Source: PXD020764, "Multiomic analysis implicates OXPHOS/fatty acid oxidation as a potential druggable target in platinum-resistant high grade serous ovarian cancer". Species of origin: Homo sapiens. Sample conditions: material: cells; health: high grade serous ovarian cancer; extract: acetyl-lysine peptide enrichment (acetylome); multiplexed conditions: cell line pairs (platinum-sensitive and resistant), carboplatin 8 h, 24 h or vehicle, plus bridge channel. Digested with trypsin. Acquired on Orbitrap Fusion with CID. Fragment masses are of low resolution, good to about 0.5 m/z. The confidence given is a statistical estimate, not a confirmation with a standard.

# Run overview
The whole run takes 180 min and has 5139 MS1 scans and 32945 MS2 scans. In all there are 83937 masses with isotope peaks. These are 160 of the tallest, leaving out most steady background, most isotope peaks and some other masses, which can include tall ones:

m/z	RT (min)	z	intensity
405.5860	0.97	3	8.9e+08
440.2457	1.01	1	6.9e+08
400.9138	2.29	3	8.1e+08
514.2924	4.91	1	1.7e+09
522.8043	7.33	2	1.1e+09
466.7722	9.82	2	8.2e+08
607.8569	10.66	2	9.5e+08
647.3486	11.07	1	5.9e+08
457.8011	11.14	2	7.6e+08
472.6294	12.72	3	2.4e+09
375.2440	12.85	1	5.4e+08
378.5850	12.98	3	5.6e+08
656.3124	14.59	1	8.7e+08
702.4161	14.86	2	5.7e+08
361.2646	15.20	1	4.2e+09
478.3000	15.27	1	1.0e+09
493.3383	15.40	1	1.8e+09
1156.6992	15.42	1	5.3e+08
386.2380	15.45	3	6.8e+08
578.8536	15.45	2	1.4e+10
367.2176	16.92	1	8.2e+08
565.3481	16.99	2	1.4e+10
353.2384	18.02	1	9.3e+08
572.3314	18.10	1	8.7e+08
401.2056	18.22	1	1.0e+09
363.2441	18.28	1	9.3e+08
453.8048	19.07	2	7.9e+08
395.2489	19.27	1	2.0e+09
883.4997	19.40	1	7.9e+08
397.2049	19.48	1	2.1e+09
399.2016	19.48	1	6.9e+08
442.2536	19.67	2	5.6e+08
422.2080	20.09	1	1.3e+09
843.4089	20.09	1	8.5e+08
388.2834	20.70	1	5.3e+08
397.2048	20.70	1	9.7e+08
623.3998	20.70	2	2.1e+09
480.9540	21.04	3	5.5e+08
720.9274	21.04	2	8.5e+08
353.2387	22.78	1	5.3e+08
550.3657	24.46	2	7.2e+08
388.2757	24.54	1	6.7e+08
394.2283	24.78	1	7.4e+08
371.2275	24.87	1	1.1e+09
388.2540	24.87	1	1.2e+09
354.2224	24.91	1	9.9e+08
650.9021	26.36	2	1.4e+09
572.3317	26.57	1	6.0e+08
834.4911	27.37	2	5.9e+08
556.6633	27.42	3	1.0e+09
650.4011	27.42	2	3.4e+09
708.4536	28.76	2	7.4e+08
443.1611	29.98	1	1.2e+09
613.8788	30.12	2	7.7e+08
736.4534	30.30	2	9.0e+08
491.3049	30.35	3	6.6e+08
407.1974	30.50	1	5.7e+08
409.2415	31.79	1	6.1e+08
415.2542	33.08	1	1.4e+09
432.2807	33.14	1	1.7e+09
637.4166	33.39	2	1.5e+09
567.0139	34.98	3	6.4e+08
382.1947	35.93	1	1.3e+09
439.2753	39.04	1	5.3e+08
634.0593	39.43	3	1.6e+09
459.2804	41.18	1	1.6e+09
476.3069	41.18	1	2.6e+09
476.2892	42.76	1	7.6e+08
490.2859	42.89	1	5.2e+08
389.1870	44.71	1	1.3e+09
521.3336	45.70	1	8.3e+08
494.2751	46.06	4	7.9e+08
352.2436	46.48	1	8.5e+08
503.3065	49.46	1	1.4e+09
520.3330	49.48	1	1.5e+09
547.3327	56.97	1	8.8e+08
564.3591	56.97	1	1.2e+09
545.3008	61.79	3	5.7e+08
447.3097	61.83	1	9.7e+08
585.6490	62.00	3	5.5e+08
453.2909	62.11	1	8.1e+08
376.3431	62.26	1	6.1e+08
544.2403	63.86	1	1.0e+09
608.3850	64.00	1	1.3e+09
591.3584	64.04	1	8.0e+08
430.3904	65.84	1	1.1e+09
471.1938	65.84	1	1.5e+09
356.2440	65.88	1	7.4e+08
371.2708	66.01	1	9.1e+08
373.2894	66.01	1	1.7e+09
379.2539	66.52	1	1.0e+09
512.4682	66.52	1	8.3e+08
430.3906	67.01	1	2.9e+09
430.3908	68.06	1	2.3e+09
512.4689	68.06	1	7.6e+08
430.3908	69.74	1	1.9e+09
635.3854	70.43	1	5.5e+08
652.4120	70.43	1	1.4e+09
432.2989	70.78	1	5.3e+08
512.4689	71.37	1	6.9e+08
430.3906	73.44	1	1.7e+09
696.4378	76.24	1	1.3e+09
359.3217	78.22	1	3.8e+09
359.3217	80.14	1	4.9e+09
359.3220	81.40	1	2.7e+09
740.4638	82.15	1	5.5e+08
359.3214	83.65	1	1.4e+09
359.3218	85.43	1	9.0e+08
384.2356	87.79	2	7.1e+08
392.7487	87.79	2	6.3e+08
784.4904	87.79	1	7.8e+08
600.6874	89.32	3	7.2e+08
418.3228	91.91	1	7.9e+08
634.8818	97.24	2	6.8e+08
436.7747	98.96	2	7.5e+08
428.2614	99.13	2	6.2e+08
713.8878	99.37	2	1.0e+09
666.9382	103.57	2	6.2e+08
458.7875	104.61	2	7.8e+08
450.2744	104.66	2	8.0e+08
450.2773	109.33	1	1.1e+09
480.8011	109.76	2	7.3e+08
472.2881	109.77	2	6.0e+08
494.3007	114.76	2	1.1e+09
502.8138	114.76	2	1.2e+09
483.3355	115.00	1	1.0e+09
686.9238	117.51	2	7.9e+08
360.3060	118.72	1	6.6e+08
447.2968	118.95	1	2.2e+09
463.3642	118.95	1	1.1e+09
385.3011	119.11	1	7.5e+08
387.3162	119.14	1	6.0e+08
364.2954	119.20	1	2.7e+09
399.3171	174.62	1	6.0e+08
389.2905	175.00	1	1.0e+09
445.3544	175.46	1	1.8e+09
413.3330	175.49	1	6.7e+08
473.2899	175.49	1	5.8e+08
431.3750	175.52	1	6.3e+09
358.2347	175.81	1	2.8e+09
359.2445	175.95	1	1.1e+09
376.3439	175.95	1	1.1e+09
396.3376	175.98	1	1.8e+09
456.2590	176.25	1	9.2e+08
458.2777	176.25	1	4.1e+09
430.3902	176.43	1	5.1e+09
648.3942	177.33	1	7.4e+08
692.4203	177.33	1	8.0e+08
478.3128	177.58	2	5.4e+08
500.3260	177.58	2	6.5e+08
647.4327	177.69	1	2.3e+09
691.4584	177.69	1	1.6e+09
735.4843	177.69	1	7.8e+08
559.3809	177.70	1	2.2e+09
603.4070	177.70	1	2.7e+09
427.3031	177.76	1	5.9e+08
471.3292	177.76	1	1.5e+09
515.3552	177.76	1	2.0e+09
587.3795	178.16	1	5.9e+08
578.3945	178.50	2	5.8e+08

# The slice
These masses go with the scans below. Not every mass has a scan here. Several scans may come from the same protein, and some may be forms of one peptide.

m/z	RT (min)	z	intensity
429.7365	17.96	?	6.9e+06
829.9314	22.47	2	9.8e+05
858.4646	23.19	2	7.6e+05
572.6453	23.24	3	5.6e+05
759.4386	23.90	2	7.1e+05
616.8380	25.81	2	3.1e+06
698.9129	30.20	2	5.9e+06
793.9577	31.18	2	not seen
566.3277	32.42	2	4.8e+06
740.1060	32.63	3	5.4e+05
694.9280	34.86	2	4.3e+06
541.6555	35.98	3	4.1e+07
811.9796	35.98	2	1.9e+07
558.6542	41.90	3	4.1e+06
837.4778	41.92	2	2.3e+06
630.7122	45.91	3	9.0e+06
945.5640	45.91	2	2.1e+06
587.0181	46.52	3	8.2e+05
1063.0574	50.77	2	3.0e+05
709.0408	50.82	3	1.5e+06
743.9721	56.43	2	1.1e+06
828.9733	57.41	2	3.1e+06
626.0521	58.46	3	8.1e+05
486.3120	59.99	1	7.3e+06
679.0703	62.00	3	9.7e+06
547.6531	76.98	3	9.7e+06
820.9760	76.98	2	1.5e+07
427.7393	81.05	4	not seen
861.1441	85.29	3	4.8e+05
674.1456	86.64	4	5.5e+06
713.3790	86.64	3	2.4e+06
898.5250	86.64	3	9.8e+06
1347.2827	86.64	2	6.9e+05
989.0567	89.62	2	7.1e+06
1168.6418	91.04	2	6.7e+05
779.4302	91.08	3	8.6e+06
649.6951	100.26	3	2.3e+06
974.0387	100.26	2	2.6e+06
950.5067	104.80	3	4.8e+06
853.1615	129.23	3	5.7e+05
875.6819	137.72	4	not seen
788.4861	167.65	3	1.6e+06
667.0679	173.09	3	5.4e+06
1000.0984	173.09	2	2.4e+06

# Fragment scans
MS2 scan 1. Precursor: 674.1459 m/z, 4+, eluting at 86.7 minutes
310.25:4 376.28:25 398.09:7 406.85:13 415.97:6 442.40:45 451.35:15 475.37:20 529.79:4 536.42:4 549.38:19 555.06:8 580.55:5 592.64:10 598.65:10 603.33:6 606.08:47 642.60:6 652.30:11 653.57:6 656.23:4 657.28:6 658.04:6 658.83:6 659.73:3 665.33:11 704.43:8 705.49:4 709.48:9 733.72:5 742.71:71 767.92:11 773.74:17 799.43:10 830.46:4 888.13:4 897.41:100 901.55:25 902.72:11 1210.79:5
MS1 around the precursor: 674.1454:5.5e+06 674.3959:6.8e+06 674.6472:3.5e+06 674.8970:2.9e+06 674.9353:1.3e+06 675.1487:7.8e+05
Peaks accounted for: 376.28: y1, 451.35: b8²⁺, 475.37: y2, 529.79: y8²⁺, 549.38: b10²⁺, 580.55: y9²⁺, 592.64: y15-H2O³⁺ or y15-NH3³⁺, 598.65: y15³⁺, 603.33: y3, 606.08: b11²⁺, 665.33: y10²⁺, 704.43: y4, 705.49: y4 iso1, 742.71: y12²⁺, 767.92: b14²⁺, 799.43: y13²⁺, 830.46: b7, 888.13: y15-H2O²⁺, 897.41: y15²⁺, 901.55: b8, 902.72: b8 iso1, 1210.79: b11
Sequence: (tmt)-GSLGQGTAPVLPGK(ac)TGPTVTQVK(tmt)
Confidence in the match: 0.99
Source protein: Treacle protein (TCOF1, Q13428)

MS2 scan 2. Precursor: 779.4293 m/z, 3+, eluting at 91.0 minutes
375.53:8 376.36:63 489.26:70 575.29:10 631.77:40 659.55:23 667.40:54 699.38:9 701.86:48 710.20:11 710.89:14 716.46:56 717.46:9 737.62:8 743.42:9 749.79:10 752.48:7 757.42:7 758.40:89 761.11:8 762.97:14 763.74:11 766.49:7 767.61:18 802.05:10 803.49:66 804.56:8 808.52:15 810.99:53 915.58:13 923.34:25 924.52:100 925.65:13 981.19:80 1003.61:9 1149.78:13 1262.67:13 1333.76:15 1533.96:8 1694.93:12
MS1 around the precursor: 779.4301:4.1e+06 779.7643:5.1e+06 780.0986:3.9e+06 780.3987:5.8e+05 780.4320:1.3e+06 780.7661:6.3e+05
Peaks accounted for: 376.36: y1, 489.26: y2, 575.29: b8²⁺, 631.77: b9²⁺, 659.55: y3, 667.40: b10²⁺, 699.38: y4-NH3 or y11-NH3²⁺, 701.86: b11-H2O²⁺, 710.89: b11²⁺, 716.46: y4, 717.46: y4 iso1, 758.40: b12-H2O²⁺, 767.61: b12²⁺, 802.05: b13-H2O²⁺, 803.49: y5, 804.56: y5 iso1, 808.52: b5, 810.99: b13²⁺, 915.58: b15-H2O²⁺, 923.34: b6, 924.52: b15²⁺, 981.19: b16²⁺, 1003.61: y7, 1149.78: b8, 1262.67: b9, 1333.76: b10, 1533.96: b12
Sequence: (tmt)-SYEAQDPEIASLSGK(ac)LK(tmt)
Confidence in the match: 0.99
Source protein: Protein C10 (C12orf57, Q99622)

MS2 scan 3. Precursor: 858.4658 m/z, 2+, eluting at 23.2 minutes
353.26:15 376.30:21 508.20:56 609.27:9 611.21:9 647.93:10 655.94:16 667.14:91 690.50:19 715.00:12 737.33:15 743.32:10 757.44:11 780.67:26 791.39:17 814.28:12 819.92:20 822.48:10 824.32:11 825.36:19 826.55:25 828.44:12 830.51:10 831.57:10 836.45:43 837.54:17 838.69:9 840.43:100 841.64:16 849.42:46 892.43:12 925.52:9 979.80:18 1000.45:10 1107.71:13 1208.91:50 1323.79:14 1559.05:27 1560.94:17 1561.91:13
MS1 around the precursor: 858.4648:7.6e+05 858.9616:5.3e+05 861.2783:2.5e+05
Peaks accounted for: 376.30: y1, 508.20: b2, 609.27: b3, 690.50: y4, 737.33: b5, 791.39: y5, 824.32: b6, 849.42: precursor-H2O²⁺, 892.43: y6, 925.52: b7, 979.80: y7, 1107.71: y9, 1208.91: y10, 1323.79: y11
Sequence: (tmt)-YDTGASTTGSK(ac)K(tmt)
Confidence in the match: 0.99
Source protein: Nuclear receptor corepressor 2 (NCOR2, Q9Y618)

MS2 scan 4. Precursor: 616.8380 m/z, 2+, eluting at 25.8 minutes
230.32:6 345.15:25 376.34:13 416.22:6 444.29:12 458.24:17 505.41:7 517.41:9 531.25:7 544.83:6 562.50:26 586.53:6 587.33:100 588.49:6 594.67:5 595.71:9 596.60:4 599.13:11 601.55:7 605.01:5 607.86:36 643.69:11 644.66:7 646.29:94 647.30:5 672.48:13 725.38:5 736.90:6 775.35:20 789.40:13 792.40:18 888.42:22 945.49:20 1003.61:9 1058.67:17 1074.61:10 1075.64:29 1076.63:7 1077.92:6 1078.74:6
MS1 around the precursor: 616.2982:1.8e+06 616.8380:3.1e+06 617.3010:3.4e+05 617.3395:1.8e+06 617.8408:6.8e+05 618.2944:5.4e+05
Peaks accounted for: 345.15: b1, 416.22: a2, 444.29: b2, 458.24: y3, 531.25: b3, 587.33: y4, 588.49: y4 iso1, 607.86: precursor-H2O²⁺, 646.29: b4, 647.30: b4 iso1, 775.35: b5, 789.40: y6, 888.42: y7, 945.49: b6, 1058.67: b7
Sequence: (tmt)-DVSDEK(ac)LR
Confidence in the match: 0.99
Source protein: Citrate synthase, mitochondrial (CS, O75390)

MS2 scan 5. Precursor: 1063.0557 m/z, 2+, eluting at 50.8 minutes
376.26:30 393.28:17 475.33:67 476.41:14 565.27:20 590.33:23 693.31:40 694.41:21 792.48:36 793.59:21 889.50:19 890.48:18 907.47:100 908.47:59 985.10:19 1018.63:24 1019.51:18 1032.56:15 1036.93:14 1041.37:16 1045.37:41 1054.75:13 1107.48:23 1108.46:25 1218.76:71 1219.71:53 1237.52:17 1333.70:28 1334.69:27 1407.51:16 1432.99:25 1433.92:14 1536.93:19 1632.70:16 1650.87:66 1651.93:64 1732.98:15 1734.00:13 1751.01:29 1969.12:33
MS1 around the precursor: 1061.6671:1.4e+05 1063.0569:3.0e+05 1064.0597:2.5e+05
Peaks accounted for: 376.26: y1, 393.28: b1, 475.33: y2, 476.41: y2 iso1, 565.27: b3, 590.33: y3, 693.31: b4, 694.41: b4 iso1, 792.48: b5, 793.59: b5 iso1, 889.50: y5 or b6-H2O, 907.47: b6, 908.47: b6 iso1, 1018.63: y6, 1019.51: y6 iso1, 1107.48: b8, 1218.76: y8, 1219.71: y8 iso1, 1333.70: y9, 1334.69: y9 iso1, 1632.70: b12-H2O, 1650.87: b12, 1651.93: b12 iso1, 1732.98: y13, 1734.00: y13 iso1
Sequence: (tmt)-YTAQVDAEEK(ac)EDVK(tmt)
Confidence in the match: 0.99
Source protein: ATP synthase peripheral stalk subunit d, mitochondrial (ATP5PD, O75947)

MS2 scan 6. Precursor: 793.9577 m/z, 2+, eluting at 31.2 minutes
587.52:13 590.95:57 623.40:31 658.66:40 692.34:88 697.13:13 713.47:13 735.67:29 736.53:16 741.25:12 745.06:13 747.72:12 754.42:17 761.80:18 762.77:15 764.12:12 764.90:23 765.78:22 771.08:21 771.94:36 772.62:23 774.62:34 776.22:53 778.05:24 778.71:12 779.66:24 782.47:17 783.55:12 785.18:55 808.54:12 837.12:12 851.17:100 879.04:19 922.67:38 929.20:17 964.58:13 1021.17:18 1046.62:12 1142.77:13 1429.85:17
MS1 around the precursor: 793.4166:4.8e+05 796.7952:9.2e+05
Peaks accounted for: 782.47: y7, 785.18: precursor-H2O²⁺, 1046.62: b8, 1142.77: y11
Sequence: (tmt)-TNTTASAK(ac)VAPVR
Confidence in the match: 0.90
Source protein: Treacle protein (TCOF1, Q13428)

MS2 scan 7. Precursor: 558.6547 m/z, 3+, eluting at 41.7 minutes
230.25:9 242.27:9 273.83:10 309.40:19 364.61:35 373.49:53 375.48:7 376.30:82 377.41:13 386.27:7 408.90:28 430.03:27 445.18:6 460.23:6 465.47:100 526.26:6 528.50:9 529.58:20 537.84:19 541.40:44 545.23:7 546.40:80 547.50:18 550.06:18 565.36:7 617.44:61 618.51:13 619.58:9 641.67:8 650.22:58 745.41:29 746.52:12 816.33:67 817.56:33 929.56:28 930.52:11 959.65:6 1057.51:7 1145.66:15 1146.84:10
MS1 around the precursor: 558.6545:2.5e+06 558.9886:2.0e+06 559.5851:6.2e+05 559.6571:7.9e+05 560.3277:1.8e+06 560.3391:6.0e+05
Peaks accounted for: 273.83: y2²⁺, 309.40: y3²⁺, 373.49: b5²⁺ or y4²⁺, 376.30: y1, 377.41: y1 iso1, 408.90: b6²⁺, 430.03: y5²⁺, 465.47: y6²⁺ or b7²⁺, 529.58: b8²⁺, 541.40: b3-H2O, 546.40: y2, 547.50: y2 iso1, 617.44: y3, 618.51: y3 iso1, 650.22: b10²⁺, 745.41: y4 or b5, 816.33: b6, 929.56: y6 or b7, 1057.51: b8
Sequence: (tmt)-AEEDAALQAK(ac)K(tmt)
Confidence in the match: 0.99
Source protein: Treacle protein (TCOF1, Q13428)

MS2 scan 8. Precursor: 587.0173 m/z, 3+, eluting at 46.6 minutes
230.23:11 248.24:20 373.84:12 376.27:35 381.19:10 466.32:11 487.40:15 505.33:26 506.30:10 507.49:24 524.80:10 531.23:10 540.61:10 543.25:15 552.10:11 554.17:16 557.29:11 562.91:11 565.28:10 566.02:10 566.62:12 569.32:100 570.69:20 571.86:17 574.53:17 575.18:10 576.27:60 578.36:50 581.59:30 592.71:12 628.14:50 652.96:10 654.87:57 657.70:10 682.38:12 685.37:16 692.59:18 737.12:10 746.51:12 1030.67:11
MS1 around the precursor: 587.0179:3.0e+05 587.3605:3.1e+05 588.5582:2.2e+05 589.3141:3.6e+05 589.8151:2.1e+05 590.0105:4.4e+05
Peaks accounted for: 373.84: y4²⁺, 376.27: y1, 487.40: y6²⁺, 505.33: y2, 506.30: y2 iso1, 507.49: b8²⁺, 576.27: y3, 578.36: y8-H2O²⁺, 592.71: b9²⁺, 628.14: b10²⁺, 685.37: b5, 692.59: b11²⁺, 746.51: y4
Sequence: (tmt)-TGPTVTQVK(ac)AEK(tmt)
Confidence in the match: 0.99
Source protein: Treacle protein (TCOF1, Q13428)

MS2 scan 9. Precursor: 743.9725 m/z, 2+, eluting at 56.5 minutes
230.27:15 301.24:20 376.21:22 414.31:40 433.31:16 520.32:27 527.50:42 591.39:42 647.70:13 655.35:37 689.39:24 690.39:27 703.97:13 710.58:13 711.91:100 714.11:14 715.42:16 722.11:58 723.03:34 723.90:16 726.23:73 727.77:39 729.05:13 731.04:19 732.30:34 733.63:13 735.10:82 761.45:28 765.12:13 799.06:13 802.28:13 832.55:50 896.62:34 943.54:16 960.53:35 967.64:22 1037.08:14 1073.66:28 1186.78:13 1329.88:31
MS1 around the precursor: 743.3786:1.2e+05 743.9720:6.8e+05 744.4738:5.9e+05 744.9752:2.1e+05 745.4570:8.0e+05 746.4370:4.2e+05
Peaks accounted for: 301.24: b1, 376.21: y1, 414.31: b2, 433.31: y2, 520.32: y3, 527.50: b3, 591.39: y4, 655.35: b4, 735.10: precursor-H2O²⁺, 761.45: y5, 832.55: y6, 896.62: b6, 943.54: y7-NH3, 960.53: y7, 967.64: b7, 1073.66: y8, 1186.78: y9
Sequence: (tmt)-ALLQAK(ac)ASGK(tmt)
Confidence in the match: 0.99
Source protein: Treacle protein (TCOF1, Q13428)

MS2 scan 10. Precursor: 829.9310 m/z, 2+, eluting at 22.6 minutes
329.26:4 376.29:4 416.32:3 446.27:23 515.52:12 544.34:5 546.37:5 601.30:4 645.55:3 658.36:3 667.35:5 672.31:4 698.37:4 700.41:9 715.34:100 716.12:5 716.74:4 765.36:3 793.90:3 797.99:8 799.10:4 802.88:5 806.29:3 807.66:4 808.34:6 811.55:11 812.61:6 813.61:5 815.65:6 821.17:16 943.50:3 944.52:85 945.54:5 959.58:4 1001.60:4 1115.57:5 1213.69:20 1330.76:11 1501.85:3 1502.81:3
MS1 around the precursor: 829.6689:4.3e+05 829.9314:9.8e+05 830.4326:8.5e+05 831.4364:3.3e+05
Peaks accounted for: 329.26: b1, 416.32: b2, 446.27: y3, 544.34: b3, 601.30: b4, 658.36: y5, 698.37: y6-NH3, 700.41: b5, 715.34: y6, 811.55: b6-H2O, 812.61: b6-H2O iso1, 821.17: precursor-H2O²⁺, 944.52: b7, 945.54: b7 iso1, 959.58: y8, 1001.60: b8, 1115.57: y10, 1213.69: b10, 1330.76: y12
Sequence: (tmt)-VSQGVEDGPDTK(ac)R
Confidence in the match: 0.99
Source protein: SUMO-activating enzyme subunit 1 (SAE1, Q9UBE0)

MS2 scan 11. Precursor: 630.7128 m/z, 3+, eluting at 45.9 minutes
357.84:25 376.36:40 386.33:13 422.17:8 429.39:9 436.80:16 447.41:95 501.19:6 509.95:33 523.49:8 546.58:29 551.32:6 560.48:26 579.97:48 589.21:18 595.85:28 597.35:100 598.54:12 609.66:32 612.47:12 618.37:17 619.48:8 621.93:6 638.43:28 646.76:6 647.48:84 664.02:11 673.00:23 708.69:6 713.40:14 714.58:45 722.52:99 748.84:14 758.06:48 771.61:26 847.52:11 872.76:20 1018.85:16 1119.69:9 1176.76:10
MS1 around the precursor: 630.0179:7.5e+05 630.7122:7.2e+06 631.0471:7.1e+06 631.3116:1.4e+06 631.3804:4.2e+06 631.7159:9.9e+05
Peaks accounted for: 357.84: y5²⁺, 376.36: y1, 386.33: y6²⁺, 429.39: b3, 436.80: y7²⁺, 447.41: y2, 501.19: b9-H2O²⁺, 509.95: b9²⁺, 546.58: y3, 551.32: b10-H2O²⁺, 560.48: b10²⁺, 579.97: b11-H2O²⁺, 589.21: b11²⁺, 597.35: b5, 598.54: b5 iso1, 647.48: y11²⁺, 664.02: b13-H2O²⁺, 673.00: b13²⁺, 714.58: y5, 722.52: b14²⁺, 758.06: b15²⁺, 771.61: y6, 872.76: y7, 1018.85: b9, 1119.69: b10, 1176.76: b11
Sequence: (tmt)-GAAPAPPGK(ac)TGPAVAK(tmt)
Confidence in the match: 0.99
Source protein: Treacle protein (TCOF1, Q13428)

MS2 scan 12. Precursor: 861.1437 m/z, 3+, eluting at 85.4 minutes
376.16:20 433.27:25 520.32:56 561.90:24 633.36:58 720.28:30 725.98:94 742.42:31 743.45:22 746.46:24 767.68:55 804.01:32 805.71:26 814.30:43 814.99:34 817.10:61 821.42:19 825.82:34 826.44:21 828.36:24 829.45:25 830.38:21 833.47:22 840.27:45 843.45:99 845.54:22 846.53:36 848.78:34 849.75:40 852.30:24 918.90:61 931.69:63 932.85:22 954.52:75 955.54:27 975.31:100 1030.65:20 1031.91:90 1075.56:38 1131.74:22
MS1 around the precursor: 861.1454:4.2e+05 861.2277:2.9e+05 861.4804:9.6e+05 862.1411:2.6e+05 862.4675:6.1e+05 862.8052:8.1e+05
Peaks accounted for: 376.16: y1, 433.27: y2, 520.32: y3, 561.90: b9²⁺, 633.36: y4, 720.28: b5, 725.98: b12²⁺, 746.46: y5, 805.71: y14-H2O²⁺, 814.30: y14²⁺, 825.82: b14²⁺, 918.90: b16²⁺, 931.69: y7 or y16²⁺, 954.52: b7, 955.54: b7 iso1, 975.31: b17²⁺, 1030.65: y8, 1031.91: b18²⁺, 1075.56: b19²⁺, 1131.74: y9
Sequence: (tmt)-TGNSMPHPATGK(ac)TVANLLSGK(tmt)
Confidence in the match: 0.99
Source protein: Treacle protein (TCOF1, Q13428)

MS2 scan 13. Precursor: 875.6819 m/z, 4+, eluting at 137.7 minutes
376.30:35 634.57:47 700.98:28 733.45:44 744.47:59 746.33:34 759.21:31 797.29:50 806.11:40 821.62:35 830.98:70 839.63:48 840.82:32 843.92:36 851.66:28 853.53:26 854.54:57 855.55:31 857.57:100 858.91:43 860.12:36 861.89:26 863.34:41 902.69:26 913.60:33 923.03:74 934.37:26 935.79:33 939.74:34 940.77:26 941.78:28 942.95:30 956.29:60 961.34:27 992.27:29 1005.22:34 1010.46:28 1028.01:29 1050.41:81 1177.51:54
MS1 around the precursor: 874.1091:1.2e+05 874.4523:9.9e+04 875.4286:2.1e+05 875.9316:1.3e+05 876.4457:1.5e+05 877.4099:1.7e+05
Peaks accounted for: 376.30: y1, 634.57: y3, 700.98: b10²⁺, 733.45: y4, 746.33: y17³⁺, 797.29: b5, 830.98: b20³⁺, 861.89: b13²⁺, 923.03: b22³⁺, 961.34: b15-H2O²⁺, 1050.41: y16²⁺, 1177.51: b19²⁺
Sequence: (tmt)-FFTGDVFGYHGYTFANLGEHEFVEEK(tmt) selected as M+1
Confidence in the match: 0.35
Next best: (tmt)-FFTGDVFGYHGYTFAN(deam)LGEHEFVEEK(tmt) 0.25
Source protein: SUMO-activating enzyme subunit 1 (SAE1, Q9UBE0), if the peptide is right

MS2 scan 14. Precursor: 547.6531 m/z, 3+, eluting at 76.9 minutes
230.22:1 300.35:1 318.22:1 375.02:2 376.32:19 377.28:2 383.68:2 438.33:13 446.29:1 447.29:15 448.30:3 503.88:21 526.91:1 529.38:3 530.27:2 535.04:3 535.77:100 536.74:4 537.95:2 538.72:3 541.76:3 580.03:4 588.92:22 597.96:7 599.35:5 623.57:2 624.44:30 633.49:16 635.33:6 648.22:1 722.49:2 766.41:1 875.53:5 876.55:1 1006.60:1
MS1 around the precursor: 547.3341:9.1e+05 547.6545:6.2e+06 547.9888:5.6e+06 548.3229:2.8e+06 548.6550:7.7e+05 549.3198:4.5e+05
Peaks accounted for: 376.32: y1, 377.28: y1 iso1, 438.33: b6²⁺, 447.29: y2, 448.30: b2, 503.88: b7²⁺, 541.76: precursor-H2O³⁺, 588.92: b9-H2O²⁺ or y9-NH3²⁺, 624.44: b10-H2O²⁺, 633.49: b10²⁺, 635.33: y4, 766.41: y5, 875.53: b6, 876.55: b6 iso1, 1006.60: b7
Sequence: (tmt)-AFSIGK(ac)MSTAK(tmt)
Confidence in the match: 0.99
Source protein: U2 snRNP-associated SURP motif-containing protein (U2SURP, O15042)

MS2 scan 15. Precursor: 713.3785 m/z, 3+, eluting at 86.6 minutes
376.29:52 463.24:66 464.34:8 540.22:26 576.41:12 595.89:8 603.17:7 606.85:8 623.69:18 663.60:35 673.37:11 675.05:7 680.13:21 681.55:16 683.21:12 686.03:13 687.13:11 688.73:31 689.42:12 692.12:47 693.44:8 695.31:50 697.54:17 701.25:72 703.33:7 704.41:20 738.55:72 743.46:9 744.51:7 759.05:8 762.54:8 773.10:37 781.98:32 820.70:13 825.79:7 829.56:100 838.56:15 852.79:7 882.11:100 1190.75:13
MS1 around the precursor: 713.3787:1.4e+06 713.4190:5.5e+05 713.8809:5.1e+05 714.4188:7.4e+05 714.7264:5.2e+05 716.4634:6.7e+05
Peaks accounted for: 376.29: y1, 463.24: y2, 464.34: y2 iso1, 576.41: y3, 595.89: b8²⁺, 663.60: y4, 680.13: b9-H2O²⁺, 688.73: b9²⁺, 738.55: b10²⁺, 743.46: b4, 762.54: y5, 773.10: b11-H2O²⁺, 781.98: b11²⁺, 829.56: b12-H2O²⁺, 838.56: b12²⁺, 882.11: b13²⁺, 1190.75: b8
Sequence: (tmt)-EDVK(ac)SC(cam)AEWVSLSK(tmt)
Confidence in the match: 0.99
Source protein: ATP synthase peripheral stalk subunit d, mitochondrial (ATP5PD, O75947)

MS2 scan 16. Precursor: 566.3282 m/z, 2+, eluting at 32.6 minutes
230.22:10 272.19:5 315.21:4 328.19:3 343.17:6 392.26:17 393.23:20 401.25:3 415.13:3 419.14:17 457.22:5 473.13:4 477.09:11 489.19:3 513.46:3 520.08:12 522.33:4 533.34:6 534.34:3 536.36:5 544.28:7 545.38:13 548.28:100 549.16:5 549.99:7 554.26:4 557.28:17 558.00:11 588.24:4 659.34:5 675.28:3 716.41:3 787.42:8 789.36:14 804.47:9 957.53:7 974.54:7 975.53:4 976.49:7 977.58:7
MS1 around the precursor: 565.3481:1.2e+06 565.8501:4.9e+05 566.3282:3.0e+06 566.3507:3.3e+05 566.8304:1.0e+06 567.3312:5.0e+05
Peaks accounted for: 315.21: a1, 328.19: y2-NH3, 343.17: b1, 457.22: b2, 544.28: y5, 557.28: precursor-H2O²⁺, 588.24: b3, 659.34: b4, 675.28: y6, 716.41: b5, 787.42: b6, 789.36: y7, 957.53: b7
Sequence: (tmt)-INMAGAK(ac)R
Confidence in the match: 0.99
Source protein: G2/mitotic-specific cyclin-B1 (CCNB1, P14635)

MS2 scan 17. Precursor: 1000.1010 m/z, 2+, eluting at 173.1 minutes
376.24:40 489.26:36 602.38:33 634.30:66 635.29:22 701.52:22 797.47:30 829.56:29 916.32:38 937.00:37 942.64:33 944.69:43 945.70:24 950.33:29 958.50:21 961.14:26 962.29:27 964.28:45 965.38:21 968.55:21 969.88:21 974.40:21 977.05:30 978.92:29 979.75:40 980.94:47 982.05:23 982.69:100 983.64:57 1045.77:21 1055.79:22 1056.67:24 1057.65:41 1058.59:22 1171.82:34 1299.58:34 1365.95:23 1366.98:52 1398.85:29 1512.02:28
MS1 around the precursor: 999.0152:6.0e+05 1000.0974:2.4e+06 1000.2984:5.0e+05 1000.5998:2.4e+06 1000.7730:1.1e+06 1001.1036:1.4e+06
Peaks accounted for: 376.24: y1, 489.26: y2, 602.38: y3, 634.30: b4, 635.29: b4 iso1, 701.52: y4, 797.47: b5, 829.56: y5, 942.64: y6, 1055.79: y7, 1057.65: b7, 1058.59: b7 iso1, 1365.95: y9
Sequence: (tmt)-TTSDYFLLQVLLK(tmt)
Confidence in the match: 0.99
Source protein: SUMO-activating enzyme subunit 1 (SAE1, Q9UBE0)

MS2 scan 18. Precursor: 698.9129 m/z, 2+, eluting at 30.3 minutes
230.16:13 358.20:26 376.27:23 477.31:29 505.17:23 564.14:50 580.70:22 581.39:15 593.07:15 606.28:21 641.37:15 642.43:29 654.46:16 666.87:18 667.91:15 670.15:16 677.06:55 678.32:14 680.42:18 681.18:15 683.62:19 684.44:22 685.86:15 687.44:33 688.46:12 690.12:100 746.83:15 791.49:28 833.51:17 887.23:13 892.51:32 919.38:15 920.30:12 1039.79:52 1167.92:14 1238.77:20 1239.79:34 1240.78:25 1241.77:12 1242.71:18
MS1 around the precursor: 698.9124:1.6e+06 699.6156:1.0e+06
Peaks accounted for: 358.20: b1, 376.27: y1, 477.31: y2 or a2, 505.17: b2, 564.14: y3, 606.28: b3, 690.12: precursor-H2O²⁺, 791.49: y5, 833.51: b5, 892.51: y6, 1039.79: y7
Sequence: (tmt)-QFTGK(ac)STK(tmt)
Confidence in the match: 0.99
Source protein: Pumilio homolog 3 (PUM3, Q15397)

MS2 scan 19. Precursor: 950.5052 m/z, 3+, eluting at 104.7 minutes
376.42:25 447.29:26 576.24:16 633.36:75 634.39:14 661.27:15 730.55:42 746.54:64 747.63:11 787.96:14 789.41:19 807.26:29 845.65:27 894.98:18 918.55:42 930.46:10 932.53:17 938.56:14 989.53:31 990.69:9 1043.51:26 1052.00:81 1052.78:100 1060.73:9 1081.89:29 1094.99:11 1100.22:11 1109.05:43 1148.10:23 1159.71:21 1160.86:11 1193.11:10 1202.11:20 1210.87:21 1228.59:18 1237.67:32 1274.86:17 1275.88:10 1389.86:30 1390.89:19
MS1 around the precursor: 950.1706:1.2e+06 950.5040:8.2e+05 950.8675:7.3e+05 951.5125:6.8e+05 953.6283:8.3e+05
Peaks accounted for: 376.42: y1, 447.29: y2, 576.24: b8²⁺ or y3, 746.54: y4, 747.63: y4 iso1, 932.53: y6, 1052.78: b16²⁺, 1193.11: b18-H2O²⁺, 1202.11: b18²⁺, 1237.67: b19²⁺, 1389.86: y10, 1390.89: y10 iso1
Sequence: (tmt)-RSRGFAFVYFENVDDAK(ac)EAK(tmt)
Confidence in the match: 0.65
Source protein: Transformer-2 protein homolog beta (TRA2B, P62995), if the peptide is right

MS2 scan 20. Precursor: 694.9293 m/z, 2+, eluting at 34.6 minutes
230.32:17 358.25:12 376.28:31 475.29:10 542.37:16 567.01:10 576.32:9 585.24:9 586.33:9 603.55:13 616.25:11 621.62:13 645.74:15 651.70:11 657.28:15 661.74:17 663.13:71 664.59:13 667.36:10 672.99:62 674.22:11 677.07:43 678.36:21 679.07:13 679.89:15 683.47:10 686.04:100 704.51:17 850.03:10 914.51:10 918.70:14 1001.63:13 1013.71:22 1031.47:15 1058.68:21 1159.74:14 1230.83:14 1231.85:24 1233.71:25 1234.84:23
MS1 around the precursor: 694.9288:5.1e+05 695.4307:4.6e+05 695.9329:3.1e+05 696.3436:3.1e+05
Compared with scan 1, the neutral mass is about 1304.71 Da lighter. Recurring here: that scan's y1, y2, y3 and y4.
Peaks accounted for: 358.25: y1-H2O, 376.28: y1, 475.29: y2, 586.33: b4, 603.55: y3, 667.36: b5-H2O, 686.04: precursor-H2O²⁺, 704.51: y4, 914.51: b7, 1001.63: y7, 1013.71: b8, 1058.68: y8
Sequence: (tmt)-TGPTVTQVK(tmt)
Confidence in the match: 0.99
Source protein: Treacle protein (TCOF1, Q13428)

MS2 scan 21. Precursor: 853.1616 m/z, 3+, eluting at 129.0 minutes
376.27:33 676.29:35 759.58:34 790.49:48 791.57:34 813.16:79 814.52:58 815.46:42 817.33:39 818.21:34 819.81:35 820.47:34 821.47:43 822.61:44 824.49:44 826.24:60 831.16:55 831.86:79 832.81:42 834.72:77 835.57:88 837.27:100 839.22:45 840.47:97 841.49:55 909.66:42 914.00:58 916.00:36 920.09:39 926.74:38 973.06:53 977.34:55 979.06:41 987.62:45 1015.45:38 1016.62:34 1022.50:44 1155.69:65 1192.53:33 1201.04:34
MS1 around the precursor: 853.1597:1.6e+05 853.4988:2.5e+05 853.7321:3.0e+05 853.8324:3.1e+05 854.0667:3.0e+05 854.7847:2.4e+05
Peaks accounted for: none
Sequence: no reliable match

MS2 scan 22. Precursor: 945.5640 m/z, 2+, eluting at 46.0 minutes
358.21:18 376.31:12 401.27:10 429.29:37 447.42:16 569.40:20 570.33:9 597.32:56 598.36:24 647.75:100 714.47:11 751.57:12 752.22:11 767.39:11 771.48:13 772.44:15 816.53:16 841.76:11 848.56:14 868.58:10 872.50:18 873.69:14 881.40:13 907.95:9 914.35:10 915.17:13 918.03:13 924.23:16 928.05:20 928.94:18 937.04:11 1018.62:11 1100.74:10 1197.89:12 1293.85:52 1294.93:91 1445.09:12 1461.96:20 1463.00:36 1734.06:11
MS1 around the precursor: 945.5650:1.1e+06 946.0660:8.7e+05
Same neutral mass as scan 11, in a different charge state and at about the same time. Recurring here: scan 11's b5, b9, y1, y2, y5, y6, y7 and y11²⁺.
Peaks accounted for: 358.21: b2, 376.31: y1, 401.27: a3, 429.29: b3, 447.42: y2, 569.40: a5, 597.32: b5, 598.36: b5 iso1, 647.75: y11²⁺, 714.47: y5, 767.39: y14²⁺, 771.48: y6, 848.56: b8, 872.50: y7, 1018.62: b9, 1293.85: y11, 1461.96: y13
Sequence: (tmt)-GAAPAPPGK(ac)TGPAVAK(tmt)
Confidence in the match: 0.98
Source protein: Treacle protein (TCOF1, Q13428)

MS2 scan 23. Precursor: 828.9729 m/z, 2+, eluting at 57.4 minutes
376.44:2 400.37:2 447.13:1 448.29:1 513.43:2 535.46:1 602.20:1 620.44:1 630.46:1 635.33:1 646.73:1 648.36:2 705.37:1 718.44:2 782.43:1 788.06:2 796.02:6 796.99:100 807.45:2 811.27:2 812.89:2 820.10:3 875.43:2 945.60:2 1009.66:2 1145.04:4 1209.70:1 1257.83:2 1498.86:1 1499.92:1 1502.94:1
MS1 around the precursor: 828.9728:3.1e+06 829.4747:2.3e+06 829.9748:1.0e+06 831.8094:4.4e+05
Peaks accounted for: 648.36: b4, 820.10: precursor-H2O²⁺, 1009.66: y7
Sequence: (tmt)-AFSIGK(ac)M(ox)STAK(tmt)
Confidence in the match: 0.90
Source protein: U2 snRNP-associated SURP motif-containing protein (U2SURP, O15042)

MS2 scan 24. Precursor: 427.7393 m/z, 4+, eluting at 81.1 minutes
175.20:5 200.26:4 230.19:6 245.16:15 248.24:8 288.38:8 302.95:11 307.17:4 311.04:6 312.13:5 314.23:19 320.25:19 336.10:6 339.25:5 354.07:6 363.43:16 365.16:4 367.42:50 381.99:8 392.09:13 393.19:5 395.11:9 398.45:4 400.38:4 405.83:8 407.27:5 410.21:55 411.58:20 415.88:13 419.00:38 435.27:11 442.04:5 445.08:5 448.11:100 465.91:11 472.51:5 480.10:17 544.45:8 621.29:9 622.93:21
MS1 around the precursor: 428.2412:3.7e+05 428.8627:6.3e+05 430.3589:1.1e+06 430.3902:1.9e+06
Peaks accounted for: 175.20: y1, 288.38: y2, 339.25: a1, 363.43: b7³⁺, 367.42: b1, 411.58: b5²⁺, 415.88: y9³⁺, 435.27: y3, 448.11: y10³⁺, 480.10: b6²⁺, 621.29: y4, 622.93: y9²⁺
Sequence: (tmt)-HPPIFHEWFLR
Confidence in the match: 0.99
Source protein: Serine/threonine-protein kinase ATR (ATR, Q13535)

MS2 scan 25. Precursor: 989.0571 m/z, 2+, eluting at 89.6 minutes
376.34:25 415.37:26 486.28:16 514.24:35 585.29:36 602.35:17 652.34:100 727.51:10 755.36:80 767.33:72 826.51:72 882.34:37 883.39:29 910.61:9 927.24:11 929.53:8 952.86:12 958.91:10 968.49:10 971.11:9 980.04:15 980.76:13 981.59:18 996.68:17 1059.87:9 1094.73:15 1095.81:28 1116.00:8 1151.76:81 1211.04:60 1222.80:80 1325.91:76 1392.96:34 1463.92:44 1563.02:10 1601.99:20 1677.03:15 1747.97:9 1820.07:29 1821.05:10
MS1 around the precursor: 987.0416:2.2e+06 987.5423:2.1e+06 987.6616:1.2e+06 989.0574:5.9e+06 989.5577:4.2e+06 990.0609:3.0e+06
Peaks accounted for: 376.34: y1, 415.37: b2, 486.28: a3, 514.24: b3, 585.29: b4, 652.34: y3, 727.51: a5, 755.36: b5, 767.33: y4, 826.51: b6, 882.34: y5, 980.04: precursor-H2O²⁺, 981.59: y6, 996.68: b8, 1094.73: y7, 1095.81: b9, 1151.76: y8, 1211.04: b10, 1222.80: y9, 1325.91: b11, 1392.96: y10, 1463.92: y11, 1563.02: y12, 1601.99: b13, 1677.03: y13
Sequence: (tmt)-ANVAK(ac)AGLVDDFEK(tmt)
Confidence in the match: 0.99
Source protein: ATP synthase peripheral stalk subunit d, mitochondrial (ATP5PD, O75947)

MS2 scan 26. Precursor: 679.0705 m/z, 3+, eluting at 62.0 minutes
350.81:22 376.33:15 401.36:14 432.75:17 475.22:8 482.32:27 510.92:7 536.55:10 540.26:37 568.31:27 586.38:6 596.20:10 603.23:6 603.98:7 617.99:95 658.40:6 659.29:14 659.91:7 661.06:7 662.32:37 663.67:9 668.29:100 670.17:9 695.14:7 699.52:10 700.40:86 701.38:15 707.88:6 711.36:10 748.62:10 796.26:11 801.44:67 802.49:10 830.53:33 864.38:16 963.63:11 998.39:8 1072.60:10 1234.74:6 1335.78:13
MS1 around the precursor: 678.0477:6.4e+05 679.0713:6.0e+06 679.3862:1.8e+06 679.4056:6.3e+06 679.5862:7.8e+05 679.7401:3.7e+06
Peaks accounted for: 350.81: y4²⁺, 376.33: y1, 401.36: y5²⁺, 432.75: b7²⁺, 475.22: y2, 482.32: b8²⁺, 510.92: b9²⁺, 536.55: y8²⁺, 540.26: b4, 568.31: b10²⁺, 603.23: y3, 617.99: b11²⁺, 659.29: b12-H2O²⁺, 662.32: y10-H2O²⁺, 668.29: b12²⁺, 700.40: y4, 701.38: y4 iso1, 707.88: b13-H2O²⁺, 748.62: y12²⁺, 801.44: y5, 802.49: y5 iso1, 830.53: b15²⁺, 864.38: b7, 963.63: b8, 998.39: y7-NH3, 1072.60: y8, 1234.74: b11, 1335.78: b12
Sequence: (tmt)-AAPAPGK(ac)VGDVTPQVK(tmt)
Confidence in the match: 0.99
Source protein: Treacle protein (TCOF1, Q13428)

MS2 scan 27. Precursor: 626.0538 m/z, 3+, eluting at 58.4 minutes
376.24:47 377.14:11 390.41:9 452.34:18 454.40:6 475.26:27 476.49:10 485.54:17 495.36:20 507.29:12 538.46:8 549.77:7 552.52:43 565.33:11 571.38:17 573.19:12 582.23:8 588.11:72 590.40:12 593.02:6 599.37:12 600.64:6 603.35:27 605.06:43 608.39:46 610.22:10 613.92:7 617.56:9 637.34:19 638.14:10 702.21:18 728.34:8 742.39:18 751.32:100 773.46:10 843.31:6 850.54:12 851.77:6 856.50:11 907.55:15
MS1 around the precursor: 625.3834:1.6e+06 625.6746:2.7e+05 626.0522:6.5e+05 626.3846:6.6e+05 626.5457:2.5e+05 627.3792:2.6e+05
Peaks accounted for: 376.24: y1, 377.14: y1 iso1, 390.41: b5²⁺, 454.40: b7²⁺, 475.26: y2, 485.54: y7²⁺, 549.77: y9²⁺, 552.52: b9²⁺, 588.11: b10²⁺, 603.35: y3, 637.34: b11²⁺, 751.32: b13²⁺, 773.46: y5, 850.54: b6, 907.55: b7
Sequence: (tmt)-GPPQK(ac)AGPVAVQVK(tmt)
Confidence in the match: 0.99
Source protein: Treacle protein (TCOF1, Q13428)

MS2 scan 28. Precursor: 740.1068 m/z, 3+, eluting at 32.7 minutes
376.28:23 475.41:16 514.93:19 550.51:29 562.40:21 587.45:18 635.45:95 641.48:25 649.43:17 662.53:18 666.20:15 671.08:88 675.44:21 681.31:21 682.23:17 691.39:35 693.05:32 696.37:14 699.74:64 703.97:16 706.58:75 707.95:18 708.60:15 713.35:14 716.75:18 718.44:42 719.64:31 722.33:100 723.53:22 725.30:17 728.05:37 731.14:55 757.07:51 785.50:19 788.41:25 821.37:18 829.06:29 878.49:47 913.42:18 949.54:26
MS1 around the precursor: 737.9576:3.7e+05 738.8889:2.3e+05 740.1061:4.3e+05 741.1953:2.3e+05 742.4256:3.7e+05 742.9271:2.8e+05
Peaks accounted for: 376.28: y1, 475.41: y2, 514.93: b6²⁺, 550.51: b7²⁺, 562.40: y3, 587.45: b1, 635.45: b8²⁺, 649.43: y4, 671.08: b9²⁺, 699.74: b10²⁺, 706.58: y5, 757.07: b11²⁺, 785.50: b12²⁺, 821.37: y6, 829.06: b13²⁺, 878.49: y7, 949.54: y8
Sequence: (tmt)-K(tmt)PAATTAK(ac)AGDGSSVK(tmt)
Confidence in the match: 0.99
Source protein: ATPase family AAA domain-containing protein 2 (ATAD2, Q6PL18)

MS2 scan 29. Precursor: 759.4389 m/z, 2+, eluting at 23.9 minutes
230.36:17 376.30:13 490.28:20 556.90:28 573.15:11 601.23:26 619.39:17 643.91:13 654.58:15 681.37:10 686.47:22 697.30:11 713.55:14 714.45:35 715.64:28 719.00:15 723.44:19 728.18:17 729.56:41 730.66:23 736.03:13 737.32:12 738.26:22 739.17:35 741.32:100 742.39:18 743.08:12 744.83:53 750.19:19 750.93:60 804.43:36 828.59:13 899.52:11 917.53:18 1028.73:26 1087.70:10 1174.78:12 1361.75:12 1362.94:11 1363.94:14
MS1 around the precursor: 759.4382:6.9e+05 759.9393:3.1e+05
Peaks accounted for: 376.30: y1, 490.28: y2, 601.23: b3, 619.39: y3, 686.47: a4, 714.45: b4, 804.43: y5, 828.59: b5, 899.52: b6, 917.53: y6, 1087.70: y7, 1174.78: y8
Sequence: (tmt)-NSK(ac)INAENK(tmt)
Confidence in the match: 0.99
Source protein: G2/mitotic-specific cyclin-B1 (CCNB1, P14635)

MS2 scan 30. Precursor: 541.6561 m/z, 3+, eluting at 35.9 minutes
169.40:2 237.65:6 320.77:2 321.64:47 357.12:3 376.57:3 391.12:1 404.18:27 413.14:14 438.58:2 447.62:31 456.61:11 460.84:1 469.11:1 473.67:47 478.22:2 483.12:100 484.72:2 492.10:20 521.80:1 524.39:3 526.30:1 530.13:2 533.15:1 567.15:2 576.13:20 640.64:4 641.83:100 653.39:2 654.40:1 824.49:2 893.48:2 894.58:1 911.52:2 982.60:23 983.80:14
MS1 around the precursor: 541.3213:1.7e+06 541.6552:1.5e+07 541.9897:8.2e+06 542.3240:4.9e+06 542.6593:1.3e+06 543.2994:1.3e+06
Peaks accounted for: 237.65: y2²⁺, 321.64: y4²⁺, 357.12: y5²⁺, 376.57: y1, 404.18: b5-H2O²⁺, 413.14: b5²⁺, 438.58: b2-H2O, 447.62: b6-H2O²⁺, 456.61: b2 or b6²⁺, 473.67: y2, 483.12: b7-H2O²⁺, 492.10: b7²⁺, 567.15: b9-H2O²⁺, 576.13: b9²⁺, 641.83: y4, 982.60: b7
Sequence: (tmt)-PEPTK(ac)SAPAPK(tmt)
Confidence in the match: 0.99
Source protein: Histone H2B type 1-D (H2BC5, P58876)

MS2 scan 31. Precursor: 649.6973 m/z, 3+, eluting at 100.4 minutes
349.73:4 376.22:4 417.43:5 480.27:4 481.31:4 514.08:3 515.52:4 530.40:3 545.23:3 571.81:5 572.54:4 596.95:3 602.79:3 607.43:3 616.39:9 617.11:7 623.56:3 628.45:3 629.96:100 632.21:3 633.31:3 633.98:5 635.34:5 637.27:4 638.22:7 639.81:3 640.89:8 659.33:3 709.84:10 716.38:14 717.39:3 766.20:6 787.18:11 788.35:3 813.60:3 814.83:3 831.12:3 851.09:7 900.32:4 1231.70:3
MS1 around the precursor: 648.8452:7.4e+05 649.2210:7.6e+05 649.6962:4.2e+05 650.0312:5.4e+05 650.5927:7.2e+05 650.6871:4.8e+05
Peaks accounted for: 530.40: y4, 616.39: y10²⁺, 659.33: y5, 709.84: b10²⁺, 716.38: b4, 717.39: b4 iso1, 787.18: y6, 788.35: y6 iso1, 900.32: y7, 1231.70: y10
Sequence: (tmt)-TQSK(ac)PFSIQELELR
Confidence in the match: 0.99
Source protein: Nuclear receptor corepressor 2 (NCOR2, Q9Y618)

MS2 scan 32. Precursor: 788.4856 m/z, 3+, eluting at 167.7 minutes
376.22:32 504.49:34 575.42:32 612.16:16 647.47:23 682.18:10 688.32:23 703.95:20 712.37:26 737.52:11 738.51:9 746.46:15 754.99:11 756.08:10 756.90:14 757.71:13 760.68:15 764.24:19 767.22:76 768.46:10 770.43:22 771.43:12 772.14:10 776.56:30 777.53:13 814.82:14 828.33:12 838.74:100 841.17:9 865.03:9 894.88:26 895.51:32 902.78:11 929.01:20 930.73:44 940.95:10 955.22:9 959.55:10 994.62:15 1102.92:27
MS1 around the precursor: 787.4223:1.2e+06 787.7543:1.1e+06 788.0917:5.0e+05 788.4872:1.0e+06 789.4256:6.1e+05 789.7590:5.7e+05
Peaks accounted for: 376.22: y1, 504.49: y2, 575.42: y3, 612.16: b10²⁺ or y15-H2O³⁺, 647.47: b11²⁺, 688.32: y4, 703.95: b12²⁺, 712.37: b5, 770.43: y5-NH3, 771.43: y5-NH3 iso1, 838.74: b14²⁺, 895.51: b15²⁺, 930.73: b16²⁺, 994.62: b17²⁺
Sequence: (tmt)-NPASLPLTQAALK(ac)VLAQK(tmt)
Confidence in the match: 0.90
Source protein: Treacle protein (TCOF1, Q13428)

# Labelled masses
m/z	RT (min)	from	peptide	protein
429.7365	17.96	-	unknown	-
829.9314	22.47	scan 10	(tmt)-VSQGVEDGPDTK(ac)R	SAE1
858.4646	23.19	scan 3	(tmt)-YDTGASTTGSK(ac)K(tmt)	NCOR2
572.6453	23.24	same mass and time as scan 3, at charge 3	(tmt)-YDTGASTTGSK(ac)K(tmt)	NCOR2
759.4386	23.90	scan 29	(tmt)-NSK(ac)INAENK(tmt)	CCNB1
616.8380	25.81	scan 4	(tmt)-DVSDEK(ac)LR	CS
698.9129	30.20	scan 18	(tmt)-QFTGK(ac)STK(tmt)	PUM3
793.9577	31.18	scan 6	(tmt)-TNTTASAK(ac)VAPVR	TCOF1
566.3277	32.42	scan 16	(tmt)-INMAGAK(ac)R	CCNB1
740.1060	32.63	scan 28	(tmt)-K(tmt)PAATTAK(ac)AGDGSSVK(tmt)	ATAD2
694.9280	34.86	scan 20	(tmt)-TGPTVTQVK(tmt)	TCOF1
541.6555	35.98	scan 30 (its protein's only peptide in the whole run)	(tmt)-PEPTK(ac)SAPAPK(tmt)	H2BC5 (rests on one peptide)
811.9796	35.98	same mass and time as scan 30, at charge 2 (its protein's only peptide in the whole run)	(tmt)-PEPTK(ac)SAPAPK(tmt)	H2BC5 (rests on one peptide)
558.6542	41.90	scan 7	(tmt)-AEEDAALQAK(ac)K(tmt)	TCOF1
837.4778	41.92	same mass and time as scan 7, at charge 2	(tmt)-AEEDAALQAK(ac)K(tmt)	TCOF1
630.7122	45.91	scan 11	(tmt)-GAAPAPPGK(ac)TGPAVAK(tmt)	TCOF1
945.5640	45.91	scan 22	(tmt)-GAAPAPPGK(ac)TGPAVAK(tmt)	TCOF1
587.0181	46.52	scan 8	(tmt)-TGPTVTQVK(ac)AEK(tmt)	TCOF1
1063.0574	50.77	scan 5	(tmt)-YTAQVDAEEK(ac)EDVK(tmt)	ATP5PD
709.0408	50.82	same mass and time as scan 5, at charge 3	(tmt)-YTAQVDAEEK(ac)EDVK(tmt)	ATP5PD
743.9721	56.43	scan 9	(tmt)-ALLQAK(ac)ASGK(tmt)	TCOF1
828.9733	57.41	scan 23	(tmt)-AFSIGK(ac)M(ox)STAK(tmt)	U2SURP
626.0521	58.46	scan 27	(tmt)-GPPQK(ac)AGPVAVQVK(tmt)	TCOF1
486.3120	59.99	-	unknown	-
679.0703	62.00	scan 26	(tmt)-AAPAPGK(ac)VGDVTPQVK(tmt)	TCOF1
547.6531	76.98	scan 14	(tmt)-AFSIGK(ac)MSTAK(tmt)	U2SURP
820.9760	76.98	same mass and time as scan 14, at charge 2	(tmt)-AFSIGK(ac)MSTAK(tmt)	U2SURP
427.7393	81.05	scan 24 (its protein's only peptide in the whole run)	(tmt)-HPPIFHEWFLR	ATR (rests on one peptide)
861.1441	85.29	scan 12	(tmt)-TGNSMPHPATGK(ac)TVANLLSGK(tmt)	TCOF1
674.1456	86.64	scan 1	(tmt)-GSLGQGTAPVLPGK(ac)TGPTVTQVK(tmt)	TCOF1
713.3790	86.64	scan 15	(tmt)-EDVK(ac)SC(cam)AEWVSLSK(tmt)	ATP5PD
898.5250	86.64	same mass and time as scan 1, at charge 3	(tmt)-GSLGQGTAPVLPGK(ac)TGPTVTQVK(tmt)	TCOF1
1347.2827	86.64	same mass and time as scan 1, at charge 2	(tmt)-GSLGQGTAPVLPGK(ac)TGPTVTQVK(tmt)	TCOF1
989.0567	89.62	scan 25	(tmt)-ANVAK(ac)AGLVDDFEK(tmt)	ATP5PD
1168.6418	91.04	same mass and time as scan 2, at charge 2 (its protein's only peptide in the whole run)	(tmt)-SYEAQDPEIASLSGK(ac)LK(tmt)	C12orf57 (rests on one peptide)
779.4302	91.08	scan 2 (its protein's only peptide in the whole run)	(tmt)-SYEAQDPEIASLSGK(ac)LK(tmt)	C12orf57 (rests on one peptide)
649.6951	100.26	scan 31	(tmt)-TQSK(ac)PFSIQELELR	NCOR2
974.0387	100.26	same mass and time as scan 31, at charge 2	(tmt)-TQSK(ac)PFSIQELELR	NCOR2
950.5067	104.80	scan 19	(tmt)-RSRGFAFVYFENVDDAK(ac)EAK(tmt) (uncertain)	TRA2B, if the peptide is right
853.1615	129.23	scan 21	unknown	-
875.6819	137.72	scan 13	(tmt)-FFTGDVFGYHGYTFANLGEHEFVEEK(tmt) selected as M+1 (only a guess)	SAE1, if the peptide is right
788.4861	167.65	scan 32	(tmt)-NPASLPLTQAALK(ac)VLAQK(tmt)	TCOF1
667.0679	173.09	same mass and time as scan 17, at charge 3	(tmt)-TTSDYFLLQVLLK(tmt)	SAE1
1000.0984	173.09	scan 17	(tmt)-TTSDYFLLQVLLK(tmt)	SAE1

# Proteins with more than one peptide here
- Scans 1, 6, 7, 8, 9, 11, 12, 20, 22, 26, 27 and 32: 11 peptides of Treacle protein (TCOF1, Q13428). These scans cover residues 65-75, 135-155, 238-253, 358-367, 385-400, 587-600, 648-660, 733-758 and 1066-1083 of its 1488 residues.
- Scans 3 and 31: 2 peptides of Nuclear receptor corepressor 2 (NCOR2, Q9Y618). These scans cover residues 1459-1470 and 2023-2036 of its 2514 residues.
- Scans 5, 15 and 25: 3 peptides of ATP synthase peripheral stalk subunit d, mitochondrial (ATP5PD, O75947). These scans cover residues 59-72 and 86-109 of its 161 residues.
- Scans 10 and 17: 2 peptides of SUMO-activating enzyme subunit 1 (SAE1, Q9UBE0). These scans cover residues 184-196 and 236-248 of its 346 residues. Scan 13 may belong here too.
- Scans 16 and 29: 2 peptides of G2/mitotic-specific cyclin-B1 (CCNB1, P14635). These scans cover residues 8-16 and 19-26 of its 433 residues.